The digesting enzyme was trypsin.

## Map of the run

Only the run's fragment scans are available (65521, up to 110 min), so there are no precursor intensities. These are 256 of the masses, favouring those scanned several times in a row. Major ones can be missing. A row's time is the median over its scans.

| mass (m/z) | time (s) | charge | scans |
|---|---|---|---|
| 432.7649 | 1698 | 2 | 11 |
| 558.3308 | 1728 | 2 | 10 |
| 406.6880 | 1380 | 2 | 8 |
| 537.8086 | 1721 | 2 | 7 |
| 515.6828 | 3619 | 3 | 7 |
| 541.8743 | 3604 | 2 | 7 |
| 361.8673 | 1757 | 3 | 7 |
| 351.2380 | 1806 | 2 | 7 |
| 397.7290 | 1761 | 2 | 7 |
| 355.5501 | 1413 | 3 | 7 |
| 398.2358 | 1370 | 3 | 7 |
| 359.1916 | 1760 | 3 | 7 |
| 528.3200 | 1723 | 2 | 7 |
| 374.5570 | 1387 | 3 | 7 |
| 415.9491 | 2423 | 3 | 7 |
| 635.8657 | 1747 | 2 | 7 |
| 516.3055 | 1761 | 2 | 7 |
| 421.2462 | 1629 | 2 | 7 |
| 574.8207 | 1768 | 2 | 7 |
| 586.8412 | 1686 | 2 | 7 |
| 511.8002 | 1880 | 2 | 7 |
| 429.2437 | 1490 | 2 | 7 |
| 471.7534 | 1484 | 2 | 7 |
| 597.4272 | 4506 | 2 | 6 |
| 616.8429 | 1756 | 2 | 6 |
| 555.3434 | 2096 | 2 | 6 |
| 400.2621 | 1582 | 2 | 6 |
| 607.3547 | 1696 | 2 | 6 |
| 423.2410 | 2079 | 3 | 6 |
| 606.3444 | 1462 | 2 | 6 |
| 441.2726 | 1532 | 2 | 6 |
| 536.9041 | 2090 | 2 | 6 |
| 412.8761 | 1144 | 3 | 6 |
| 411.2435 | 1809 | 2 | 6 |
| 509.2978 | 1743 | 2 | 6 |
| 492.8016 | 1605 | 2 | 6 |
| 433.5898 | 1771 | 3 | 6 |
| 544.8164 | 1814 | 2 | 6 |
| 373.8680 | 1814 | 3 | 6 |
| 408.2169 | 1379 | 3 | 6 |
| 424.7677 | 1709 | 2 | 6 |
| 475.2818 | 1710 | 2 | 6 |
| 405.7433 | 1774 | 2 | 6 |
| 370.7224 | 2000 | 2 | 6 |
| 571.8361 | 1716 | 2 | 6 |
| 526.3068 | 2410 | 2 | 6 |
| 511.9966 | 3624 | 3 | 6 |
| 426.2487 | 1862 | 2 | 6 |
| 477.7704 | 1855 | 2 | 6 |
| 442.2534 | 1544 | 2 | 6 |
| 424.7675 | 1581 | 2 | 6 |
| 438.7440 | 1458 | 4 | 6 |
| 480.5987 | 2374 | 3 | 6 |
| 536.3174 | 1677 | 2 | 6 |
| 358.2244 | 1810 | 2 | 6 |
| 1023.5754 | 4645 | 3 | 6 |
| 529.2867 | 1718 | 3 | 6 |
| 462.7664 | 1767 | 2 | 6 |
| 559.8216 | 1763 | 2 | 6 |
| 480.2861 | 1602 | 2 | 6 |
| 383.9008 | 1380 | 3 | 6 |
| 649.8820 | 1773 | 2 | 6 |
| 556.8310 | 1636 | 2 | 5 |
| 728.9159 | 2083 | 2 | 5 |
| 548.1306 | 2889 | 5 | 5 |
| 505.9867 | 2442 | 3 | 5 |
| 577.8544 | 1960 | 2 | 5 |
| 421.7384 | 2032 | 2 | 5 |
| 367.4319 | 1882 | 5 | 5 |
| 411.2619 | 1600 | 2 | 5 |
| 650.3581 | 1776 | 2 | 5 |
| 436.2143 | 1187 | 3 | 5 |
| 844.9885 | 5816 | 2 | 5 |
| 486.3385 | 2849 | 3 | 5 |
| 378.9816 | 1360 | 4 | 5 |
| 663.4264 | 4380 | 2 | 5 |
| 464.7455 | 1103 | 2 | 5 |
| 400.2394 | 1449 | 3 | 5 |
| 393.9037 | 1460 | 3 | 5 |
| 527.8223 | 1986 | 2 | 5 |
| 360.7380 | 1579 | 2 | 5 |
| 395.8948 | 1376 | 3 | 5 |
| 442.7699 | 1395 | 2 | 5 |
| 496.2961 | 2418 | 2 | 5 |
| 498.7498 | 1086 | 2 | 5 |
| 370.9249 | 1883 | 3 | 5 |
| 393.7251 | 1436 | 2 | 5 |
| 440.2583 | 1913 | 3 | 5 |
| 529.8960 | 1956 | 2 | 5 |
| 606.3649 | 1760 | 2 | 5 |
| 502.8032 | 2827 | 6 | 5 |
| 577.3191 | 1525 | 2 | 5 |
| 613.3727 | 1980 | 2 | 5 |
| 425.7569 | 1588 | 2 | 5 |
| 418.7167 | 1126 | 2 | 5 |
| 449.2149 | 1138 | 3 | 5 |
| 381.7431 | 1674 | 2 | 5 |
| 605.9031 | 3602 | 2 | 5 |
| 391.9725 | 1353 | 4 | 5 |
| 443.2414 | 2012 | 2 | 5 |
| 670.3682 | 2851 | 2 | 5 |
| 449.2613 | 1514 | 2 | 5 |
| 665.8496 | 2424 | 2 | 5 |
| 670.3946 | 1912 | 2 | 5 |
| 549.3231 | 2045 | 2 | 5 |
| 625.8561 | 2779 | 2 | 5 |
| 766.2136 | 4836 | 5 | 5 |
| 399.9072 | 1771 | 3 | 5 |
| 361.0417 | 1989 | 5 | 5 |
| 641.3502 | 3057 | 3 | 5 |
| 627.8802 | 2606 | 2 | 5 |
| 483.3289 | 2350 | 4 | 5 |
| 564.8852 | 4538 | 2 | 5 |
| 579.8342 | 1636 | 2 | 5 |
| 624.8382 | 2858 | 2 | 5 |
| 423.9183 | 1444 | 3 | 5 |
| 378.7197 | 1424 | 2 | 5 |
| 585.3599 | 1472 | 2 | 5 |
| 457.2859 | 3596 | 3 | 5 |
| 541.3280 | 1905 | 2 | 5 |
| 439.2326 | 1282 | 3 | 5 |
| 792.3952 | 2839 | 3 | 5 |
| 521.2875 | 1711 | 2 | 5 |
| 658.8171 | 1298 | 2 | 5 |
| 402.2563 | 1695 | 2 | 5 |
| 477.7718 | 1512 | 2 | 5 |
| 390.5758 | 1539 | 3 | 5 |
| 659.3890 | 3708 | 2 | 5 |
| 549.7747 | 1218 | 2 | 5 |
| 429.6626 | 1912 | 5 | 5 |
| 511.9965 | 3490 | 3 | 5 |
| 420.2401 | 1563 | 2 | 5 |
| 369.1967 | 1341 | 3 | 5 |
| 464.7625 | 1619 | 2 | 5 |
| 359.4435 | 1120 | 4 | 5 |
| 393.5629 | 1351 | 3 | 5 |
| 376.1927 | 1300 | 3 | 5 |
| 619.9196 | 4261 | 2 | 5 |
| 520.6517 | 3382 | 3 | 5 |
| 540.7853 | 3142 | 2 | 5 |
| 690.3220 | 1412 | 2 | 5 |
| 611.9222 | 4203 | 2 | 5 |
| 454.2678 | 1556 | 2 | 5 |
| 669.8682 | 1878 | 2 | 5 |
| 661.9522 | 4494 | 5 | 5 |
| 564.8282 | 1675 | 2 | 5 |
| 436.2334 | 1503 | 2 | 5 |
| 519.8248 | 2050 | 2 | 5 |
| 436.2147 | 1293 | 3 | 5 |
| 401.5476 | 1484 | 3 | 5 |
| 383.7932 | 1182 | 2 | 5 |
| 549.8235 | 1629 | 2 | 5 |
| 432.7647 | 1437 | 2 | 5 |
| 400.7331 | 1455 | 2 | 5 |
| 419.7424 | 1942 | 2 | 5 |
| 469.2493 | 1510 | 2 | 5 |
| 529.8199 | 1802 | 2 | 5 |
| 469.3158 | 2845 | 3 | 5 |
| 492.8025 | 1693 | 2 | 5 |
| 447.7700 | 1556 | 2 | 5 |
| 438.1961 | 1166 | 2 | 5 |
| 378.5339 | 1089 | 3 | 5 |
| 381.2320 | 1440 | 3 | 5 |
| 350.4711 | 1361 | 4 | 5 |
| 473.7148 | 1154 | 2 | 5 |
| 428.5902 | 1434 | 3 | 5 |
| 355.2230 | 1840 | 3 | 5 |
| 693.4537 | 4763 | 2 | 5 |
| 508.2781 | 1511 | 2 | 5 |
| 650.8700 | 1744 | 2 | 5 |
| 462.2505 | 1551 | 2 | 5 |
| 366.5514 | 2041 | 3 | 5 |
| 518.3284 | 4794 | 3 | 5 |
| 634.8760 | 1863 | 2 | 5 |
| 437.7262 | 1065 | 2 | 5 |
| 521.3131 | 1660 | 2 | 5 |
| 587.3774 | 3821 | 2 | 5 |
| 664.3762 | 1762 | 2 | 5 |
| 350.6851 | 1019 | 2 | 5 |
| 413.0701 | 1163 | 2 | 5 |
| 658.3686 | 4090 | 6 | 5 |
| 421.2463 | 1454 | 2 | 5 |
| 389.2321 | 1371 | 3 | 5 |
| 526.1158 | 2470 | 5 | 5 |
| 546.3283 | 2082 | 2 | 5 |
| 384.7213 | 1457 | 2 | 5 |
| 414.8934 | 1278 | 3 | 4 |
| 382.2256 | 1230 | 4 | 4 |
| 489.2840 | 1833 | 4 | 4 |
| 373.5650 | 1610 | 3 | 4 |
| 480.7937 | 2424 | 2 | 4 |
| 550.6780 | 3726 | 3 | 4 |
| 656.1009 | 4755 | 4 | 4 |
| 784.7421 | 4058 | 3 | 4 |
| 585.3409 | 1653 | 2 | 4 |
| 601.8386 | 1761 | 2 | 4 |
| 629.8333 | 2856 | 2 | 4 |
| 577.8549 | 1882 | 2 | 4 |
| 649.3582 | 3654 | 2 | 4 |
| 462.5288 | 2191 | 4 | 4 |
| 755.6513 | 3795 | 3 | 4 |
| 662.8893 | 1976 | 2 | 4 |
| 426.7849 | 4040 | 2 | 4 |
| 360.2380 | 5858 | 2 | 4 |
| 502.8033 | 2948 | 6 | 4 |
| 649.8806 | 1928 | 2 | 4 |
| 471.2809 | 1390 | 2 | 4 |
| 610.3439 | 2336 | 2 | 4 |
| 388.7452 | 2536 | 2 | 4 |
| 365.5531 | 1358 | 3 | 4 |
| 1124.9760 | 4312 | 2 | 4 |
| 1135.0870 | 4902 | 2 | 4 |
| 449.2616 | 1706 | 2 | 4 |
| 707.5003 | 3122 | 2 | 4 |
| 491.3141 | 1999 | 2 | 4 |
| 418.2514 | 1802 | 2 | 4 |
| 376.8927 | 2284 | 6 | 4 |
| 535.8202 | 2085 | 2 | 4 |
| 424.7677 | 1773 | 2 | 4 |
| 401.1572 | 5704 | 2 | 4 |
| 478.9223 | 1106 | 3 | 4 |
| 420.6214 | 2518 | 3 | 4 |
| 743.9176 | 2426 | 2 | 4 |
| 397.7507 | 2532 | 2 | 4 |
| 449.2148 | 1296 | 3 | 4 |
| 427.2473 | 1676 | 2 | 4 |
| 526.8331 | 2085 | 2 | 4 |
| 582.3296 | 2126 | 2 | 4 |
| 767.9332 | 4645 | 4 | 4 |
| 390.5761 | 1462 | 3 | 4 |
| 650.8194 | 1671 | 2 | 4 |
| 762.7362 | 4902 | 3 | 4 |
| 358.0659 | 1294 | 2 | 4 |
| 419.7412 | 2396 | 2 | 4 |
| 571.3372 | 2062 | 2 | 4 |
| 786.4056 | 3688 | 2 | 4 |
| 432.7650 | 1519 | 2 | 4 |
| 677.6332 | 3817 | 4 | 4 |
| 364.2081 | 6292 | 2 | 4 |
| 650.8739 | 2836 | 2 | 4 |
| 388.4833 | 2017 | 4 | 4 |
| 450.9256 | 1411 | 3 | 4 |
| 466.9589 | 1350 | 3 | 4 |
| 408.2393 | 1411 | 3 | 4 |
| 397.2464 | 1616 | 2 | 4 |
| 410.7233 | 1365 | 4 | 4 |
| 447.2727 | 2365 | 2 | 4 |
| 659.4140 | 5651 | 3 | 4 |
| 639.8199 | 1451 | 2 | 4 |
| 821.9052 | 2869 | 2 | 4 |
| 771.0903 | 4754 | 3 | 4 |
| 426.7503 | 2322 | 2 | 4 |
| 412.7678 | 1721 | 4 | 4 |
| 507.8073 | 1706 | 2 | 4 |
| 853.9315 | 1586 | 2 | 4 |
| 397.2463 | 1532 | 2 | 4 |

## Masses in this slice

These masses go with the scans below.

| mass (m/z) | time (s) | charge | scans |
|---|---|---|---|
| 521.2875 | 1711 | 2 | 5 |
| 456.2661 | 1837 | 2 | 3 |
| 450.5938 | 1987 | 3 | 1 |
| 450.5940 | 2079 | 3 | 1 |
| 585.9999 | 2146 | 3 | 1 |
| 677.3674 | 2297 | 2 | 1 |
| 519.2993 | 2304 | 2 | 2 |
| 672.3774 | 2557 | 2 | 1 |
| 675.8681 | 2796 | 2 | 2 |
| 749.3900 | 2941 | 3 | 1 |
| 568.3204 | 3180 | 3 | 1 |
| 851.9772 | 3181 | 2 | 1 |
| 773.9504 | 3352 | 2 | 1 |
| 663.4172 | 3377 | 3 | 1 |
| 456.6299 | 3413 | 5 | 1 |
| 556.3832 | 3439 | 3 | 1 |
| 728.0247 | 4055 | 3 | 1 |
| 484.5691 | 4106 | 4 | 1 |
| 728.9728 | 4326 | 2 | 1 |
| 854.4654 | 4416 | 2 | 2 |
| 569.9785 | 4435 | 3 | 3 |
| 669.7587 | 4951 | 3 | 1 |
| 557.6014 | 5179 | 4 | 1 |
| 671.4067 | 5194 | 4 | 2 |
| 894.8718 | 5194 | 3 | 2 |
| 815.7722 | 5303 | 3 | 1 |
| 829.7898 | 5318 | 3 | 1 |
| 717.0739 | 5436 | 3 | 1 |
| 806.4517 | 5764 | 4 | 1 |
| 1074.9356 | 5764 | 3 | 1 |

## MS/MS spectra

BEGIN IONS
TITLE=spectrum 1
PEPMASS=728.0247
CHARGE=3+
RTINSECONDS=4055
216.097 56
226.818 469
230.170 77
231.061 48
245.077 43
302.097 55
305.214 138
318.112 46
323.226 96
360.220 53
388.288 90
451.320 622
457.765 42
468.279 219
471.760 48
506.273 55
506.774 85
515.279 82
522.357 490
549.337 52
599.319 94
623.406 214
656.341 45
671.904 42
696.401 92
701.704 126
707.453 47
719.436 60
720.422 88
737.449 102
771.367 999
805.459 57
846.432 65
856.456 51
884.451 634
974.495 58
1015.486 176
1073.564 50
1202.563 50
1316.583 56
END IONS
Fragment assignments: 451.32 [y1] | 522.36 [y2] | 623.41 [y3] | 737.45 [y4] | 468.28 [b1] | 599.32 [b2] | 656.34 [b3] | 771.37 [b4] | 884.45 [b5] | 1015.49 [b6] | 1316.58 [b9] | 719.44 [y4-18] | 720.42 [y4-17] | 360.22 [y4-18^2] | 856.46 [a5] | 216.10 [internal NT] | 231.06 [internal DD] | 245.08 [internal DE] | 302.10 [internal ADD] | 318.11 [internal MAD] | 305.21 [cleaved tag]
Interpretation: [TMTpro]-YMGDIMADDENTAK[TMTpro], probability 99%

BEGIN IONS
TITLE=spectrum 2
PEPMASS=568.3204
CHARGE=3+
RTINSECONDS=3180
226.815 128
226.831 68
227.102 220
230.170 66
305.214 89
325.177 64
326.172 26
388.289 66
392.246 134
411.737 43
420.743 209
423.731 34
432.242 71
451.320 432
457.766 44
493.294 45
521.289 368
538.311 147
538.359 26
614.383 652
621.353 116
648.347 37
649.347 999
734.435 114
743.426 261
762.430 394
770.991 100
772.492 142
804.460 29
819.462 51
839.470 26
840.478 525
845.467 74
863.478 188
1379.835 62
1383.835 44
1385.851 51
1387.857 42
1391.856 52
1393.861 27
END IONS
Fragment assignments: 451.32 [y1] | 614.38 [y2] | 743.43 [y3] | 840.48 [y4] | 420.74 [y4^2] | 392.25 [b1] | 521.29 [b2] | 649.35 [b3] | 762.43 [b4] | 863.48 [b5] | 411.74 [y4-18^2] | 845.47 [b5-18] | 493.29 [a2] | 621.35 [a3] | 734.44 [a4] | 227.10 [internal PE] | 305.21 [cleaved tag]
Interpretation: [TMTpro]-SEQLTPEYK[TMTpro], probability 99%

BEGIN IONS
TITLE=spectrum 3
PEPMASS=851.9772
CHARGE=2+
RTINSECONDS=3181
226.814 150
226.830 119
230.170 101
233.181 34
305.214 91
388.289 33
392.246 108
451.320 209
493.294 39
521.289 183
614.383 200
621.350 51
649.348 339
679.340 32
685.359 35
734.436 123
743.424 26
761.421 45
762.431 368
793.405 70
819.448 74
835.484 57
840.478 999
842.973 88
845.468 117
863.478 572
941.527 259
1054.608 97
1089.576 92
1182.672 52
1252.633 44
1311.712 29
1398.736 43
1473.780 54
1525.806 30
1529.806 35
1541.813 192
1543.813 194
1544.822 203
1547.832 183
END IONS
The same neutral mass as scan 2, at another charge and at about the same time. The peaks in common include that scan's b2, b3, b4, b5, y1, y2, y3 and y4.
Fragment assignments: 451.32 [y1] | 614.38 [y2] | 743.42 [y3] | 840.48 [y4] | 941.53 [y5] | 1054.61 [y6] | 1182.67 [y7] | 1311.71 [y8] | 392.25 [b1] | 521.29 [b2] | 649.35 [b3] | 762.43 [b4] | 863.48 [b5] | 1089.58 [b7] | 1252.63 [b8] | 845.47 [b5-18] | 493.29 [a2] | 621.35 [a3] | 734.44 [a4] | 835.48 [a5] | 842.97 [p-18^2] | 305.21 [cleaved tag]
Interpretation: [TMTpro]-SEQLTPEYK[TMTpro], probability 99%

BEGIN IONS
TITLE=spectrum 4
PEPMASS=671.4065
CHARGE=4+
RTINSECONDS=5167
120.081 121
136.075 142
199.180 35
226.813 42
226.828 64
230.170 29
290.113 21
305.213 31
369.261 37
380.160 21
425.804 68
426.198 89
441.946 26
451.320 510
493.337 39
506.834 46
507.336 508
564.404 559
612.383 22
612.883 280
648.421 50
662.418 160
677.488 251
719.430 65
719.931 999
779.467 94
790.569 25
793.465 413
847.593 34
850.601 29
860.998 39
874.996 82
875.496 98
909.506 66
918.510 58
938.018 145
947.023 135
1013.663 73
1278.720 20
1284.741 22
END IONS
Fragment assignments: 451.32 [y1] | 564.40 [y2] | 677.49 [y3] | 790.57 [y4] | 847.59 [y5] | 369.26 [b1^2] | 850.60 [b2] | 425.80 [b2^2] | 1013.66 [b3] | 507.34 [b3^2] | 612.88 [b5^2] | 662.42 [b6^2] | 719.93 [b7^2] | 793.47 [b8^2] | 875.00 [b9^2] | 918.51 [b10^2] | 947.02 [b11^2] | 909.51 [b10-18^2] | 938.02 [b11-18^2] | 426.20 [internal PNVD] | 120.08 [imm(F)] | 136.08 [imm(Y)] | 305.21 [cleaved tag] | 875.50 [b9^2 iso1]
Interpretation: [TMTpro]-K[TMTpro]LYPNVDFYSGIILK[TMTpro], probability 99%

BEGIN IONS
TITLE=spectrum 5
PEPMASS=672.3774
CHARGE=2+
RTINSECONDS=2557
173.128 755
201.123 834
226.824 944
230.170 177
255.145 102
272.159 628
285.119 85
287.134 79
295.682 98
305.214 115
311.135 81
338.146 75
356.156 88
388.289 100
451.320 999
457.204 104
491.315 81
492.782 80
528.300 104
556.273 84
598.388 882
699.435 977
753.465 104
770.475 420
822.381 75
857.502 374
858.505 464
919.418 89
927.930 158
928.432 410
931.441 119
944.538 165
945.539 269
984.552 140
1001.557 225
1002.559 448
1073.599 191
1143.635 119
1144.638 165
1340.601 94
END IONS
Fragment assignments: 451.32 [y1] | 598.39 [y2] | 699.44 [y3] | 770.48 [y4] | 857.50 [y5] | 944.54 [y6] | 1001.56 [y7] | 1143.64 [y9] | 201.12 [b2] | 272.16 [b3] | 556.27 [b7-18] | 173.13 [a2] | 287.13 [internal AAGS] | 305.21 [cleaved tag] | 1144.64 [y9 iso1]
Interpretation: TVAAGSSATFK[TMTpro], probability 99%

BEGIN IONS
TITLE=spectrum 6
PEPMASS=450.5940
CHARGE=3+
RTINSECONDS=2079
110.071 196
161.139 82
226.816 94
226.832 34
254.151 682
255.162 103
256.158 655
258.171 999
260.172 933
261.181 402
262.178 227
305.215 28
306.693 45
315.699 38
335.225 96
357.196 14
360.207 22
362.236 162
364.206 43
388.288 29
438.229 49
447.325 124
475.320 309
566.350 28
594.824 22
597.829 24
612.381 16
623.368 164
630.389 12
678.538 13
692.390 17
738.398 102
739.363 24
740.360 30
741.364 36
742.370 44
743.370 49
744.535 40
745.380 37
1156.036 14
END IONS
Fragment assignments: 566.35 [y2] | 623.37 [y3] | 738.40 [y4] | 438.23 [y5^2] | 362.24 [b1] | 475.32 [b2] | 612.38 [b3] | 306.69 [b3^2] | 364.21 [b4^2] | 447.33 [a2] | 110.07 [imm(H)] | 305.22 [cleaved tag]
Interpretation: [TMTpro]-GIHN[Deamidated]GDK[TMTpro], probability 99%

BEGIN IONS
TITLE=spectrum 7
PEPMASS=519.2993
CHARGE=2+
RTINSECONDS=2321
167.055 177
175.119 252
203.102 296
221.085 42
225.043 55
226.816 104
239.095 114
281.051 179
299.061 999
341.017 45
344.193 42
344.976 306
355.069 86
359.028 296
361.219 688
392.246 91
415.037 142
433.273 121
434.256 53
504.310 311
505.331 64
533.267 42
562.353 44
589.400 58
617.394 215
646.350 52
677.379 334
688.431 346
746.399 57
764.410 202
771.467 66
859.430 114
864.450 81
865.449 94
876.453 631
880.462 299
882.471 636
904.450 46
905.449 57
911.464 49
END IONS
Fragment assignments: 175.12 [y1] | 361.22 [y3] | 533.27 [y5] | 646.35 [y6] | 392.25 [b1] | 505.33 [b2] | 562.35 [b3] | 677.38 [b4] | 764.41 [b5] | 344.19 [y3-17] | 746.40 [b5-18]
Interpretation: [TMTpro]-SLGDSVR, probability 99%

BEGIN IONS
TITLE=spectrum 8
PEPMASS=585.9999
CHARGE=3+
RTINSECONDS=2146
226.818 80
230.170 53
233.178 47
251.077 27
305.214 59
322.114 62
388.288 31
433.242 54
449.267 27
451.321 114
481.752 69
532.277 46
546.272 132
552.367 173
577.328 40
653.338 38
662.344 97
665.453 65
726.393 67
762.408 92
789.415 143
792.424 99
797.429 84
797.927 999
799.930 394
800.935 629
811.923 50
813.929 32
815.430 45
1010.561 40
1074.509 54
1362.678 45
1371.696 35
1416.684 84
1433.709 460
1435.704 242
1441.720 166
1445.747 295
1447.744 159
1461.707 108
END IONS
Fragment assignments: 451.32 [y1] | 552.37 [y2] | 665.45 [y3] | 449.27 [b2] | 577.33 [b3] | 481.75 [b6^2] | 546.27 [b7^2] | 653.34 [b9^2] | 1074.51 [b7-17] | 305.21 [cleaved tag]
Interpretation: [TMTpro]-GSQNRDEITK[TMTpro], probability 90%

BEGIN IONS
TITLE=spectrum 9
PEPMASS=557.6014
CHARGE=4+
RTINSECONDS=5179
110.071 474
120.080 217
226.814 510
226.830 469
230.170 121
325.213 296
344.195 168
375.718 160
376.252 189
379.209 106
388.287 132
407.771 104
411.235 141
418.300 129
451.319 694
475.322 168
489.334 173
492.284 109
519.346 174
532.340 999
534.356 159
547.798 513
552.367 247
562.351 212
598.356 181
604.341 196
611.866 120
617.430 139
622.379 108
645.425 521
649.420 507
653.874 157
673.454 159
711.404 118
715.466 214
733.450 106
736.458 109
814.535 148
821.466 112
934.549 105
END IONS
Fragment assignments: 451.32 [y1] | 552.37 [y2] | 649.42 [y3] | 325.21 [y3^2] | 376.25 [b1] | 475.32 [b2] | 532.34 [b3] | 645.43 [b4] | 733.45 [b12^2] | 534.36 [y2-18] | 617.43 [a4] | 344.20 [internal PVF] | 379.21 [internal LHGA] | 110.07 [imm(H)] | 120.08 [imm(F)]
Interpretation: [TMTpro]-AVGIPVFVLHGAIPTK[TMTpro], probability 99%

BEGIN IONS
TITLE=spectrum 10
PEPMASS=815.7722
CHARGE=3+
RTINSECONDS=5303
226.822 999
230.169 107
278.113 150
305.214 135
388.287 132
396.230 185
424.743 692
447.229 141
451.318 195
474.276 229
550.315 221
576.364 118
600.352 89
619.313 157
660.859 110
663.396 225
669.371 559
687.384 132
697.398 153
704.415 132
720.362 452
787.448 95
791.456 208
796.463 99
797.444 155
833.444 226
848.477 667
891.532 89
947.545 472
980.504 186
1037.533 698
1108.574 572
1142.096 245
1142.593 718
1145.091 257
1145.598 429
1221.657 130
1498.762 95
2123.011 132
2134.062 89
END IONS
Fragment assignments: 447.23 [y4] | 619.31 [y6] | 720.36 [y7] | 833.44 [y8] | 980.50 [y9] | 1037.53 [y10] | 1108.57 [y11] | 1221.66 [y12] | 1498.76 [y14] | 550.32 [b3] | 663.40 [b4] | 791.46 [b5] | 848.48 [b6] | 947.55 [b7] | 278.11 [internal YN] | 305.21 [cleaved tag]
Interpretation: [TMTpro]-TGSLQGVYNLAGFITTASGQR, probability 99%

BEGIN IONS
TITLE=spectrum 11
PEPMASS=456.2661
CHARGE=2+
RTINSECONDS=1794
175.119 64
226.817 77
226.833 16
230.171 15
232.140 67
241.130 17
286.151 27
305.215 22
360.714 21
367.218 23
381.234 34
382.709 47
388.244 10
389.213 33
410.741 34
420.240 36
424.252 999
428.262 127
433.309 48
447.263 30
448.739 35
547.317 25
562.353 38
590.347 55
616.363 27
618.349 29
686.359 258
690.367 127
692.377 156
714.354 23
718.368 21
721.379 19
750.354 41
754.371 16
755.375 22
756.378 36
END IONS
Fragment assignments: no assignments
Interpretation: unidentified

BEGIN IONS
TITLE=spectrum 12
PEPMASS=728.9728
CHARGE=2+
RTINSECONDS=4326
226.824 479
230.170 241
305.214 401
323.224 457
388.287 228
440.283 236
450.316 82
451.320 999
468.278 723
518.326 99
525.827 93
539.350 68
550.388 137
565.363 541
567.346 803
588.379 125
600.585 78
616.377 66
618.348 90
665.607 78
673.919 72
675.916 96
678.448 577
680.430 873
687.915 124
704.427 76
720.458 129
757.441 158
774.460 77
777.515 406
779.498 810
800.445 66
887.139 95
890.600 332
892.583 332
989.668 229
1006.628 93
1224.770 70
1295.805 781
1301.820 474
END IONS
Fragment assignments: 451.32 [y1] | 565.36 [y2] | 678.45 [y3] | 777.52 [y4] | 890.60 [y5] | 989.67 [y6] | 468.28 [b1] | 567.35 [b2] | 680.43 [b3] | 779.50 [b4] | 892.58 [b5] | 1006.63 [b6] | 440.28 [a1] | 539.35 [a2] | 720.46 [p-17^2] | 305.21 [cleaved tag]
Interpretation: [TMTpro]-YVIVINK[TMTpro], probability 95%

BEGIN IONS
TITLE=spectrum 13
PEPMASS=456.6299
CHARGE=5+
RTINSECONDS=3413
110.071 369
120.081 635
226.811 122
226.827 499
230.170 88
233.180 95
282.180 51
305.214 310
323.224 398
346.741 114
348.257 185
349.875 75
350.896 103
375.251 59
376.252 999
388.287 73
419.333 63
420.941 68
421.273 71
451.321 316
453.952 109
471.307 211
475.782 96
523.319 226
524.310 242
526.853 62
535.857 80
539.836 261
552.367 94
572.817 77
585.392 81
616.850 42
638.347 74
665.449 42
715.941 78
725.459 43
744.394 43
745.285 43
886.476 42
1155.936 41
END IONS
Fragment assignments: no assignments
Interpretation: not identified

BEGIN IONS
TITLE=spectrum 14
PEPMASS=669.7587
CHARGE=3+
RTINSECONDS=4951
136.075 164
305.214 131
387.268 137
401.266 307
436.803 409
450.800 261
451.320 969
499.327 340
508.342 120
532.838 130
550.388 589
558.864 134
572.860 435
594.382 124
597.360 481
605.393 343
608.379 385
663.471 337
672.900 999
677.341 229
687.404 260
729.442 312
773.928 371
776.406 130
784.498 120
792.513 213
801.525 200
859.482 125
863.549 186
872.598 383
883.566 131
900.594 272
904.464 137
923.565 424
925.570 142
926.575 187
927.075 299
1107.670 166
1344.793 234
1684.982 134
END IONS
Fragment assignments: 451.32 [y1] | 550.39 [y2] | 663.47 [y3] | 792.51 [y4] | 863.55 [y5] | 1107.67 [y7] | 801.53 [b4] | 401.27 [b4^2] | 900.59 [b5] | 450.80 [b5^2] | 499.33 [b6^2] | 572.86 [b7^2] | 608.38 [b8^2] | 1344.79 [b9] | 672.90 [b9^2] | 729.44 [b10^2] | 784.50 [b4-17] | 883.57 [b5-17] | 872.60 [a5] | 305.21 [cleaved tag]
Interpretation: [TMTpro]-RIVQVPFAELVK[TMTpro], probability 99%

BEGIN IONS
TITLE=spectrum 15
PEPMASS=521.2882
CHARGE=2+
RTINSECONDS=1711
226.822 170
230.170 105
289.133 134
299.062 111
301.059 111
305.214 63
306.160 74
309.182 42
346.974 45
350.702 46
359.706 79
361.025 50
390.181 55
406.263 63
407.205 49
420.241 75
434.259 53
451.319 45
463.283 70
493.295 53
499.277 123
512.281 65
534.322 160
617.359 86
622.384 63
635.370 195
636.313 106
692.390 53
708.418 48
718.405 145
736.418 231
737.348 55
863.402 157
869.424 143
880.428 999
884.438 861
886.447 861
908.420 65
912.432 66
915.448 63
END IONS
Fragment assignments: 306.16 [y2] | 407.21 [y3] | 636.31 [y6] | 406.26 [b1] | 463.28 [b2] | 534.32 [b3] | 635.37 [b4] | 736.42 [b5] | 289.13 [y2-17] | 390.18 [y3-17] | 617.36 [b4-18] | 718.41 [b5-18] | 708.42 [a5] | 512.28 [p-18^2] | 305.21 [cleaved tag]
Interpretation: [TMTpro]-TGATTMR, probability 99%

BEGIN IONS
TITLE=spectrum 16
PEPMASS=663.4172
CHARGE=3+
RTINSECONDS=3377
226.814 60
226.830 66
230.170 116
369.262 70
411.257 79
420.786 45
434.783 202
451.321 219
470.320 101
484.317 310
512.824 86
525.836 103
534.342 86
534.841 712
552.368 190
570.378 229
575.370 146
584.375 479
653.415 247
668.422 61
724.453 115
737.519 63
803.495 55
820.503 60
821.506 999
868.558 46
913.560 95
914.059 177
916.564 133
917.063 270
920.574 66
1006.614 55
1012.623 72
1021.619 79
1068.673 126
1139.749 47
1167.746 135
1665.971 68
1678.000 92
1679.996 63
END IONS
Fragment assignments: 451.32 [y1] | 552.37 [y2] | 653.42 [y3] | 724.45 [y4] | 821.51 [y5] | 411.26 [y5^2] | 920.57 [y6] | 1021.62 [y7] | 737.52 [b1] | 369.26 [b1^2] | 868.56 [b2] | 434.78 [b2^2] | 484.32 [b3^2] | 1068.67 [b4] | 534.84 [b4^2] | 1167.75 [b5] | 584.38 [b5^2] | 668.42 [b7^2] | 803.50 [y5-18] | 525.84 [b4-18^2] | 575.37 [b5-18^2] | 1139.75 [a5]
Interpretation: [TMTpro]-K[TMTpro]MVTVPATTK[TMTpro], probability 99%

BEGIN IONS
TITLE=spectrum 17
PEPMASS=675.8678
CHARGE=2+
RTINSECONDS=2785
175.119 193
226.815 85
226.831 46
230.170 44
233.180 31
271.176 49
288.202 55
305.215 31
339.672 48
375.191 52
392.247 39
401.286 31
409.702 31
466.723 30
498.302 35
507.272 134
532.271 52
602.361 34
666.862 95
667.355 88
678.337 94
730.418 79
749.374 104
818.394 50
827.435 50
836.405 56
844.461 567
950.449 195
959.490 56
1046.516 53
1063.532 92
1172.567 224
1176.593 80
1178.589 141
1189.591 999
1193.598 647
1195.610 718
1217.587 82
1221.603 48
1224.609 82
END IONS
Fragment assignments: 175.12 [y1] | 288.20 [y2] | 401.29 [y3] | 602.36 [y5] | 730.42 [y7] | 844.46 [y8] | 959.49 [y9] | 392.25 [b1] | 507.27 [b2] | 678.34 [b4] | 749.37 [b5] | 836.41 [b6] | 950.45 [b7] | 1063.53 [b8] | 271.18 [y2-17] | 498.30 [y4-17] | 827.44 [y8-17] | 818.39 [b6-18] | 666.86 [p-18^2] | 667.36 [p-17^2] | 305.22 [cleaved tag]
Interpretation: [TMTpro]-SDNGASNLLR, probability 99%

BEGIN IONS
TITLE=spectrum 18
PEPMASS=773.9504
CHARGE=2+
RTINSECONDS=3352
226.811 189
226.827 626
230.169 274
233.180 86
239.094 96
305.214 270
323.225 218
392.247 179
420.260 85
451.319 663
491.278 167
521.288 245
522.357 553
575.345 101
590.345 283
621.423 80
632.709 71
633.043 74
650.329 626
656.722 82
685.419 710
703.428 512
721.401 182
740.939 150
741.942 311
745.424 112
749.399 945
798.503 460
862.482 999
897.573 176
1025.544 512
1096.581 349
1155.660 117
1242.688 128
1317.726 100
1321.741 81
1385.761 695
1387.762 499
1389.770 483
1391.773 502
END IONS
Fragment assignments: 451.32 [y1] | 522.36 [y2] | 685.42 [y3] | 798.50 [y4] | 897.57 [y5] | 1155.66 [y7] | 392.25 [b1] | 521.29 [b2] | 650.33 [b3] | 749.40 [b4] | 862.48 [b5] | 1025.54 [b6] | 1096.58 [b7] | 721.40 [a4] | 305.21 [cleaved tag]
Interpretation: [TMTpro]-SEEVIYAK[TMTpro], probability 99%

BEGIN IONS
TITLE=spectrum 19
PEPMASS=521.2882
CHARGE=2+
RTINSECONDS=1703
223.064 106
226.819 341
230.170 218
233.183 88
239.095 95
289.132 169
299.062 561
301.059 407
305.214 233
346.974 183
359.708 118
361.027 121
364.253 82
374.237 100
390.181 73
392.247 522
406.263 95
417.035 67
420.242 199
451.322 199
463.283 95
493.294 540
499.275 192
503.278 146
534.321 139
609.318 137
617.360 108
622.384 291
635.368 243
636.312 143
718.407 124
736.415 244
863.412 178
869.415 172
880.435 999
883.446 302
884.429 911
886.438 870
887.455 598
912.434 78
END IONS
The same precursor as scan 15 and at about the same time. Recurring here: scan 15's b1, b2, b3, b4, b5 and y6.
Fragment assignments: 636.31 [y6] | 406.26 [b1] | 463.28 [b2] | 534.32 [b3] | 635.37 [b4] | 736.42 [b5] | 289.13 [y2-17] | 390.18 [y3-17] | 617.36 [b4-18] | 718.41 [b5-18] | 305.21 [cleaved tag]
Interpretation: [TMTpro]-TGATTMR, probability 90%

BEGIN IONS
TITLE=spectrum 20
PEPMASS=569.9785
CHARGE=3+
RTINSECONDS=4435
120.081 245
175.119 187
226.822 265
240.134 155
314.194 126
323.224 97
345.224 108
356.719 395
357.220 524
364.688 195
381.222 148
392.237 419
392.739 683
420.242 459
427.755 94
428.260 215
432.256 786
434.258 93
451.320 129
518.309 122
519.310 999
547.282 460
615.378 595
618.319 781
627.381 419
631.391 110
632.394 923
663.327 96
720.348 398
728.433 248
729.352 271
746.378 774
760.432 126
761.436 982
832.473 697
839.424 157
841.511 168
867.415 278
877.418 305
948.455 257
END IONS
Fragment assignments: 175.12 [y1] | 627.38 [y5] | 314.19 [y5^2] | 728.43 [y6] | 841.51 [y7] | 434.26 [b1] | 663.33 [b3] | 720.35 [b4] | 867.42 [b5] | 839.42 [a5] | 120.08 [imm(F)]
Interpretation: [TMTpro]-ENN[Deamidated]GFITPEIIR, probability 85% or [TMTpro]-EN[Deamidated]NGFITPEIIR, probability 15%
The site of the modification is ambiguous.

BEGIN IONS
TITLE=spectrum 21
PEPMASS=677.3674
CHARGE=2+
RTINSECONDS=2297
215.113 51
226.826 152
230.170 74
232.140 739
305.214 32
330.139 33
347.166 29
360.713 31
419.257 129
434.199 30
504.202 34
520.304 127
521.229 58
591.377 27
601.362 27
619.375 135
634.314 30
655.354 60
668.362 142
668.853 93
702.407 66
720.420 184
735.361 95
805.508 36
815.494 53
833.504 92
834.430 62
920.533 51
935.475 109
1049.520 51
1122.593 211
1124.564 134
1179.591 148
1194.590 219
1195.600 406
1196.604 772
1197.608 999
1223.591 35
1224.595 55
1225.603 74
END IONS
Fragment assignments: 232.14 [y2] | 347.17 [y3] | 434.20 [y4] | 521.23 [y5] | 634.31 [y6] | 735.36 [y7] | 834.43 [y8] | 935.48 [y9] | 419.26 [b1] | 520.30 [b2] | 619.38 [b3] | 720.42 [b4] | 833.50 [b5] | 920.53 [b6] | 1122.59 [b8] | 215.11 [y2-17] | 330.14 [y3-17] | 504.20 [y5-17] | 601.36 [b3-18] | 702.41 [b4-18] | 815.49 [b5-18] | 591.38 [a3] | 805.51 [a5] | 668.36 [p-18^2] | 668.85 [p-17^2] | 305.21 [cleaved tag]
Interpretation: [TMTpro]-NTVTISSDGR, probability 99%

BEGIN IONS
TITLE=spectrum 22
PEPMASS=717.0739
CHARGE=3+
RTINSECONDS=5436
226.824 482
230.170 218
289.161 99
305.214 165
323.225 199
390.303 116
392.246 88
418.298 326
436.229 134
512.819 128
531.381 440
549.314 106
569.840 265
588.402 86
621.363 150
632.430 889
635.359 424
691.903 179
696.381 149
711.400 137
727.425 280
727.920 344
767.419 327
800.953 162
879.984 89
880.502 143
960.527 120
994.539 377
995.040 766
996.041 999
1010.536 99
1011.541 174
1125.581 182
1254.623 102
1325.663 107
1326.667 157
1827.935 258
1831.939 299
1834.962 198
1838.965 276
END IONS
Fragment assignments: 289.16 [y3] | 436.23 [y4] | 549.31 [y5] | 696.38 [y6] | 767.42 [y7] | 880.50 [y8] | 1011.54 [y9] | 1125.58 [y10] | 1254.62 [y11] | 1325.66 [y12] | 392.25 [b1] | 512.82 [b4^2] | 569.84 [b5^2] | 635.36 [b6^2] | 691.90 [b7^2] | 727.43 [b8^2] | 800.95 [b9^2] | 711.40 [p-17^3] | 305.21 [cleaved tag] | 1326.67 [y12 iso1]
Interpretation: [TMTpro]-SK[TMTpro]AENMIAFLFGGR, probability 99%

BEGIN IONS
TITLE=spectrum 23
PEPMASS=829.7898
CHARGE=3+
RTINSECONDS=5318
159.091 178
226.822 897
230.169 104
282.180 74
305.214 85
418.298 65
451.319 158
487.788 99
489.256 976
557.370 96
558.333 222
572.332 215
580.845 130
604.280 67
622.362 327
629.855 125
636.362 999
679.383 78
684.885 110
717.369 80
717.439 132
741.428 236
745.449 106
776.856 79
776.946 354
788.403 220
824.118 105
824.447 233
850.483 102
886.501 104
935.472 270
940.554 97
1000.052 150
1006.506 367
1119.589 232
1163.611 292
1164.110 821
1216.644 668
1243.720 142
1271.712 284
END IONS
Fragment assignments: 489.26 [y3] | 604.28 [y4] | 717.37 [y5] | 788.40 [y6] | 935.47 [y7] | 1006.51 [y8] | 1119.59 [y9] | 1216.64 [y10] | 418.30 [b1] | 572.33 [b7^2] | 1271.71 [b8] | 636.36 [b8^2] | 684.89 [b9^2] | 741.43 [b10^2] | 776.95 [b11^2] | 850.48 [b12^2] | 1000.05 [b15^2] | 557.37 [b2-17] | 940.55 [b6-17] | 1243.72 [a8] | 824.12 [p-17^3] | 282.18 [internal PLA] | 159.09 [imm(W)] | 305.21 [cleaved tag] | 824.45 [p-17^3 iso1]
Interpretation: [TMTpro]-LRPQTGWQPLAFALDWQR, probability 99%

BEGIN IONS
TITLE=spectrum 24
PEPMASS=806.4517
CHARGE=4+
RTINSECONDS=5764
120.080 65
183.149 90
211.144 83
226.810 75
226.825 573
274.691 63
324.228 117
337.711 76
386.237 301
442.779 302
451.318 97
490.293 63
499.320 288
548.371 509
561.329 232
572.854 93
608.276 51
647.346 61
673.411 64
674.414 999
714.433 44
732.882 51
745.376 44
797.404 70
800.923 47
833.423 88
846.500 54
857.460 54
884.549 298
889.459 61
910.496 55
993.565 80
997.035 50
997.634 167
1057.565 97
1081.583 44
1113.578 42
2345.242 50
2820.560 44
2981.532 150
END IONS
Fragment assignments: 451.32 [y1] | 548.37 [y2] | 274.69 [y2^2] | 910.50 [y5] | 1057.57 [y6] | 647.35 [y8^2] | 732.88 [y10^2] | 797.40 [y11^2] | 889.46 [y13^2] | 1113.58 [y17^2] | 490.29 [b2] | 561.33 [b3] | 674.41 [b4] | 884.55 [b6] | 997.63 [b7] | 846.50 [y5-64] | 993.57 [y6-64] | 857.46 [y13-64^2] | 1081.58 [y17-64^2] | 183.15 [internal LP-28] | 211.14 [internal LP] | 324.23 [internal LPI] | 120.08 [imm(F)]
Interpretation: [TMTpro]-NAALPILFSTLLAEGNHVFTNM[Oxidation]PK[TMTpro], probability 99%

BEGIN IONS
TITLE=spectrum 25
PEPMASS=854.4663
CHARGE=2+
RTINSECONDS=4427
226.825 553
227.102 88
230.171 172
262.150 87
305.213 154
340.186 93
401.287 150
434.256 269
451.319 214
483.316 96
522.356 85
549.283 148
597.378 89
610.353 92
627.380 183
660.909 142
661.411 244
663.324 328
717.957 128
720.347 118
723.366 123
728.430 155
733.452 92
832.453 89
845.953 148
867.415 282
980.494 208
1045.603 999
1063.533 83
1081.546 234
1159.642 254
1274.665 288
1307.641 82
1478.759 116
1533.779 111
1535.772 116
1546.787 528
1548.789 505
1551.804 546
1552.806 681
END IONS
The same neutral mass as scan 20, in a different charge state and at about the same time. A modification may sit on another residue here, which would move the fragments between the two sites. Shared peaks include scan 20's b1, b3, b4, b5, y5 and y6.
Fragment assignments: 401.29 [y3] | 627.38 [y5] | 728.43 [y6] | 1045.60 [y9] | 1159.64 [y10] | 1274.67 [y11] | 434.26 [b1] | 549.28 [b2] | 663.32 [b3] | 720.35 [b4] | 867.42 [b5] | 980.49 [b6] | 1081.55 [b7] | 1307.64 [b9] | 610.35 [y5-17] | 1063.53 [b7-18] | 845.95 [p-17^2] | 227.10 [internal PE] | 340.19 [internal PEI] | 305.21 [cleaved tag]
Interpretation: [TMTpro]-EN[Deamidated]NGFITPEIIR, probability 95%

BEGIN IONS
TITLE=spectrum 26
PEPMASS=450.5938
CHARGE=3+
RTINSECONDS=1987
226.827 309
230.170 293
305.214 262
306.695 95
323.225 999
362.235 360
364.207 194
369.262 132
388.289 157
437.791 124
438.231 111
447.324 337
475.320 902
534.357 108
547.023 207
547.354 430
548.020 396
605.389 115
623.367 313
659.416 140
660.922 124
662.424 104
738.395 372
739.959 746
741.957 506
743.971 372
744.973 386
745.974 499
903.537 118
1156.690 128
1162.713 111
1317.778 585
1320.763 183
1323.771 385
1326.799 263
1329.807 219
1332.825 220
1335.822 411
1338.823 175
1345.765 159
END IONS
The same precursor as scan 6, but 2 min earlier. Shared peaks include that scan's b1, b2, b3^2, b4^2, y3, y4 and y5^2.
Fragment assignments: 623.37 [y3] | 738.40 [y4] | 438.23 [y5^2] | 362.24 [b1] | 475.32 [b2] | 306.70 [b3^2] | 364.21 [b4^2] | 447.32 [a2] | 305.21 [cleaved tag]
Interpretation: [TMTpro]-GIHN[Deamidated]GDK[TMTpro], probability 95%

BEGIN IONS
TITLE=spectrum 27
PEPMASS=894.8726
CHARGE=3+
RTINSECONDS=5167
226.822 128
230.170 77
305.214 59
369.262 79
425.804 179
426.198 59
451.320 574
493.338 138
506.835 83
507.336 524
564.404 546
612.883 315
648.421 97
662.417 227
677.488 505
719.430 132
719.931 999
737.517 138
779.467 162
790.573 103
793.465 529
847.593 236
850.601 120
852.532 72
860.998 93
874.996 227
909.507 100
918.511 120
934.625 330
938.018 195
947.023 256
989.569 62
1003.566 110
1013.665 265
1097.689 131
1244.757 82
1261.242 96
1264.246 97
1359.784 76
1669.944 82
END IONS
The same neutral mass as scan 4, at another charge and at about the same time. Shared peaks include scan 4's b9^2, b10^2, b11^2, y1, y2, y3, y4 and y5.
Fragment assignments: 451.32 [y1] | 564.40 [y2] | 677.49 [y3] | 790.57 [y4] | 847.59 [y5] | 934.63 [y6] | 1097.69 [y7] | 1244.76 [y8] | 1359.78 [y9] | 1669.94 [y12] | 737.52 [b1] | 369.26 [b1^2] | 850.60 [b2] | 425.80 [b2^2] | 1013.67 [b3] | 507.34 [b3^2] | 612.88 [b5^2] | 662.42 [b6^2] | 719.93 [b7^2] | 793.47 [b8^2] | 875.00 [b9^2] | 918.51 [b10^2] | 947.02 [b11^2] | 1003.57 [b12^2] | 909.51 [b10-18^2] | 938.02 [b11-18^2] | 426.20 [internal PNVD] | 305.21 [cleaved tag]
Interpretation: [TMTpro]-K[TMTpro]LYPNVDFYSGIILK[TMTpro], probability 99%

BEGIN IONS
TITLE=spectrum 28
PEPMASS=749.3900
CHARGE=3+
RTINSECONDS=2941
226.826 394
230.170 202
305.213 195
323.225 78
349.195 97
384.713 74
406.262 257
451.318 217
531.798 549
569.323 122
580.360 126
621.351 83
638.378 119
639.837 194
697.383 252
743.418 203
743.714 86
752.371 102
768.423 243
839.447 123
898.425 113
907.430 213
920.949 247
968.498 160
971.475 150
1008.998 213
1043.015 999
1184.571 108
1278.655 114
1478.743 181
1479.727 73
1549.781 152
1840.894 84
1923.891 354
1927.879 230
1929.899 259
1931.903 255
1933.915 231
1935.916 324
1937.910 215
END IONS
Fragment assignments: 451.32 [y1] | 580.36 [y2] | 743.42 [y3] | 531.80 [y5^2] | 1278.66 [y7] | 639.84 [y7^2] | 1478.74 [y9] | 1549.78 [y10] | 1840.89 [y12] | 920.95 [y12^2] | 406.26 [b1] | 569.32 [b2] | 697.38 [b3] | 768.42 [b4] | 839.45 [b5] | 968.50 [b6] | 1184.57 [b8] | 752.37 [b10^2] | 898.43 [b12^2] | 743.71 [p-17^3] | 305.21 [cleaved tag]
Interpretation: [TMTpro]-TYQAAESEYRYEK[TMTpro], probability 99%

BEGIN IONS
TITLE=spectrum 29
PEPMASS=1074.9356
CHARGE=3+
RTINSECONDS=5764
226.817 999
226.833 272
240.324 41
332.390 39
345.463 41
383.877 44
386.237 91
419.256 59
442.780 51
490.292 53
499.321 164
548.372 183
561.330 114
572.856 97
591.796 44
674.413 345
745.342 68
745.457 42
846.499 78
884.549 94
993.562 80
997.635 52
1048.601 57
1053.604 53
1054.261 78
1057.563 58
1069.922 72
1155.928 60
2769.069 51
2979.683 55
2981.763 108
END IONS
The same neutral mass as scan 24, at another charge and at about the same time. The peaks in common include scan 24's b2, b3, b4, b6, b7, y2 and y6.
Fragment assignments: 548.37 [y2] | 1057.56 [y6] | 419.26 [b1] | 490.29 [b2] | 561.33 [b3] | 674.41 [b4] | 884.55 [b6] | 997.64 [b7] | 846.50 [y5-64] | 993.56 [y6-64] | 1053.60 [p-64^3]
Interpretation: [TMTpro]-NAALPILFSTLLAEGNHVFTNM[Oxidation]PK[TMTpro], probability 90%

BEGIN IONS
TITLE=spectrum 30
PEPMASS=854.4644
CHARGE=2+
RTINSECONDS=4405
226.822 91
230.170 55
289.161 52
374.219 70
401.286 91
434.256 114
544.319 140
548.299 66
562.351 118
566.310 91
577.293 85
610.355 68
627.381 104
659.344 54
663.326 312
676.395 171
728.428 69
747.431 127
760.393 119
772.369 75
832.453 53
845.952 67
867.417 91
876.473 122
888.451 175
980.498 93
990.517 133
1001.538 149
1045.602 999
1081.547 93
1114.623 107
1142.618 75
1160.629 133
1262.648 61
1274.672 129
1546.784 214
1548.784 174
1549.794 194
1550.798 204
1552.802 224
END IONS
Same neutral mass as scan 20, in a different charge state. Recurring here: scan 20's b1, b3, b5, y5 and y6.
Fragment assignments: 401.29 [y3] | 627.38 [y5] | 728.43 [y6] | 1045.60 [y9] | 1160.63 [y10] | 1274.67 [y11] | 434.26 [b1] | 548.30 [b2] | 663.33 [b3] | 867.42 [b5] | 980.50 [b6] | 1081.55 [b7] | 610.36 [y5-17] | 1142.62 [y10-18] | 845.95 [p-17^2]
Interpretation: [TMTpro]-ENN[Deamidated]GFITPEIIR, probability 99%

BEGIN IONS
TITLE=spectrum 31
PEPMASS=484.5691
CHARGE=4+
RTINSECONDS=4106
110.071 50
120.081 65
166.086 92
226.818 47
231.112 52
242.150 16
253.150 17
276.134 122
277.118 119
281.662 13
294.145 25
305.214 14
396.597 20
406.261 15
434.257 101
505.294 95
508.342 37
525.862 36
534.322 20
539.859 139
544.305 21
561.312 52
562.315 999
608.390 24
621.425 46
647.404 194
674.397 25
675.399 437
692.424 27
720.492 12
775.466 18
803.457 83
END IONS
Fragment assignments: 508.34 [y2] | 621.43 [y3] | 720.49 [y4] | 539.86 [b4^2] | 608.39 [b5^2] | 110.07 [imm(H)] | 305.21 [cleaved tag]
Interpretation: [TMTpro]-LDK[TMTpro]LHVLGK[TMTpro], probability 80%

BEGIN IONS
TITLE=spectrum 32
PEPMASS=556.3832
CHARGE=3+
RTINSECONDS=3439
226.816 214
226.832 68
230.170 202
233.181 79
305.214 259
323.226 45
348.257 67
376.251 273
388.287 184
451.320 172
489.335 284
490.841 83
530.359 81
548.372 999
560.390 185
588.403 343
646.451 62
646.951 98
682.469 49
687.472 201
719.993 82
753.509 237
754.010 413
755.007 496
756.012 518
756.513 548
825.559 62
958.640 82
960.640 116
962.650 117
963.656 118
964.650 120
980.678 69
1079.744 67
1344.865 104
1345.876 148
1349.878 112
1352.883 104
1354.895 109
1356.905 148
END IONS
Fragment assignments: 451.32 [y1] | 548.37 [y2] | 980.68 [y3] | 490.84 [y3^2] | 1079.74 [y4] | 646.45 [y6^2] | 376.25 [b1] | 489.34 [b2] | 588.40 [b3] | 687.47 [b4] | 560.39 [b5^2] | 530.36 [y2-18] | 963.66 [y3-17] | 348.26 [a1] | 305.21 [cleaved tag] | 646.95 [y6^2 iso1]
Interpretation: [TMTpro]-ALVVK[TMTpro]PK[TMTpro], probability 99%

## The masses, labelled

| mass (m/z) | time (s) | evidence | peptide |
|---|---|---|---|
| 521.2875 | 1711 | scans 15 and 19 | [TMTpro]-TGATTMR |
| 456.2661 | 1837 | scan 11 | unlabelled |
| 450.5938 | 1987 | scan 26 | [TMTpro]-GIHN[Deamidated]GDK[TMTpro] |
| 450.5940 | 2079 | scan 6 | [TMTpro]-GIHN[Deamidated]GDK[TMTpro] |
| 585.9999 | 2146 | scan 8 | [TMTpro]-GSQNRDEITK[TMTpro] |
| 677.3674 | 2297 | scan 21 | [TMTpro]-NTVTISSDGR |
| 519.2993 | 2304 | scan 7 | [TMTpro]-SLGDSVR |
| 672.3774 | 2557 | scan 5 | TVAAGSSATFK[TMTpro] |
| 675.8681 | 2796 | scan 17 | [TMTpro]-SDNGASNLLR |
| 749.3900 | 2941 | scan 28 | [TMTpro]-TYQAAESEYRYEK[TMTpro] |
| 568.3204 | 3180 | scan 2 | [TMTpro]-SEQLTPEYK[TMTpro] |
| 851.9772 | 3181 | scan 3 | [TMTpro]-SEQLTPEYK[TMTpro] |
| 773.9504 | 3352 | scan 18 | [TMTpro]-SEEVIYAK[TMTpro] |
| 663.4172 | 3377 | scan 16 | [TMTpro]-K[TMTpro]MVTVPATTK[TMTpro] |
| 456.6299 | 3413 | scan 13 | unlabelled |
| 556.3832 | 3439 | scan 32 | [TMTpro]-ALVVK[TMTpro]PK[TMTpro] |
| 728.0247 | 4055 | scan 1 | [TMTpro]-YMGDIMADDENTAK[TMTpro] |
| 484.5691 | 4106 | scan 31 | [TMTpro]-LDK[TMTpro]LHVLGK[TMTpro] (uncertain) |
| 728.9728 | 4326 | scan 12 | [TMTpro]-YVIVINK[TMTpro] |
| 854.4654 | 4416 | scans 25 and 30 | [TMTpro]-ENN[Deamidated]GFITPEIIR |
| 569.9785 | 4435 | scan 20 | [TMTpro]-ENN[Deamidated]GFITPEIIR (site uncertain) |
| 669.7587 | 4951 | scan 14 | [TMTpro]-RIVQVPFAELVK[TMTpro] |
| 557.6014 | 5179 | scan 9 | [TMTpro]-AVGIPVFVLHGAIPTK[TMTpro] |
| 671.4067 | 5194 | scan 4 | [TMTpro]-K[TMTpro]LYPNVDFYSGIILK[TMTpro] |
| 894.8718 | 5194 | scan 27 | [TMTpro]-K[TMTpro]LYPNVDFYSGIILK[TMTpro] |
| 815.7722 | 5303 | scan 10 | [TMTpro]-TGSLQGVYNLAGFITTASGQR |
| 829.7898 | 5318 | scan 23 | [TMTpro]-LRPQTGWQPLAFALDWQR |
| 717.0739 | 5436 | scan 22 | [TMTpro]-SK[TMTpro]AENMIAFLFGGR |
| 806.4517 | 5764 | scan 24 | [TMTpro]-NAALPILFSTLLAEGNHVFTNM[Oxidation]PK[TMTpro] |
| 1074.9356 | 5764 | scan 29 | [TMTpro]-NAALPILFSTLLAEGNHVFTNM[Oxidation]PK[TMTpro] |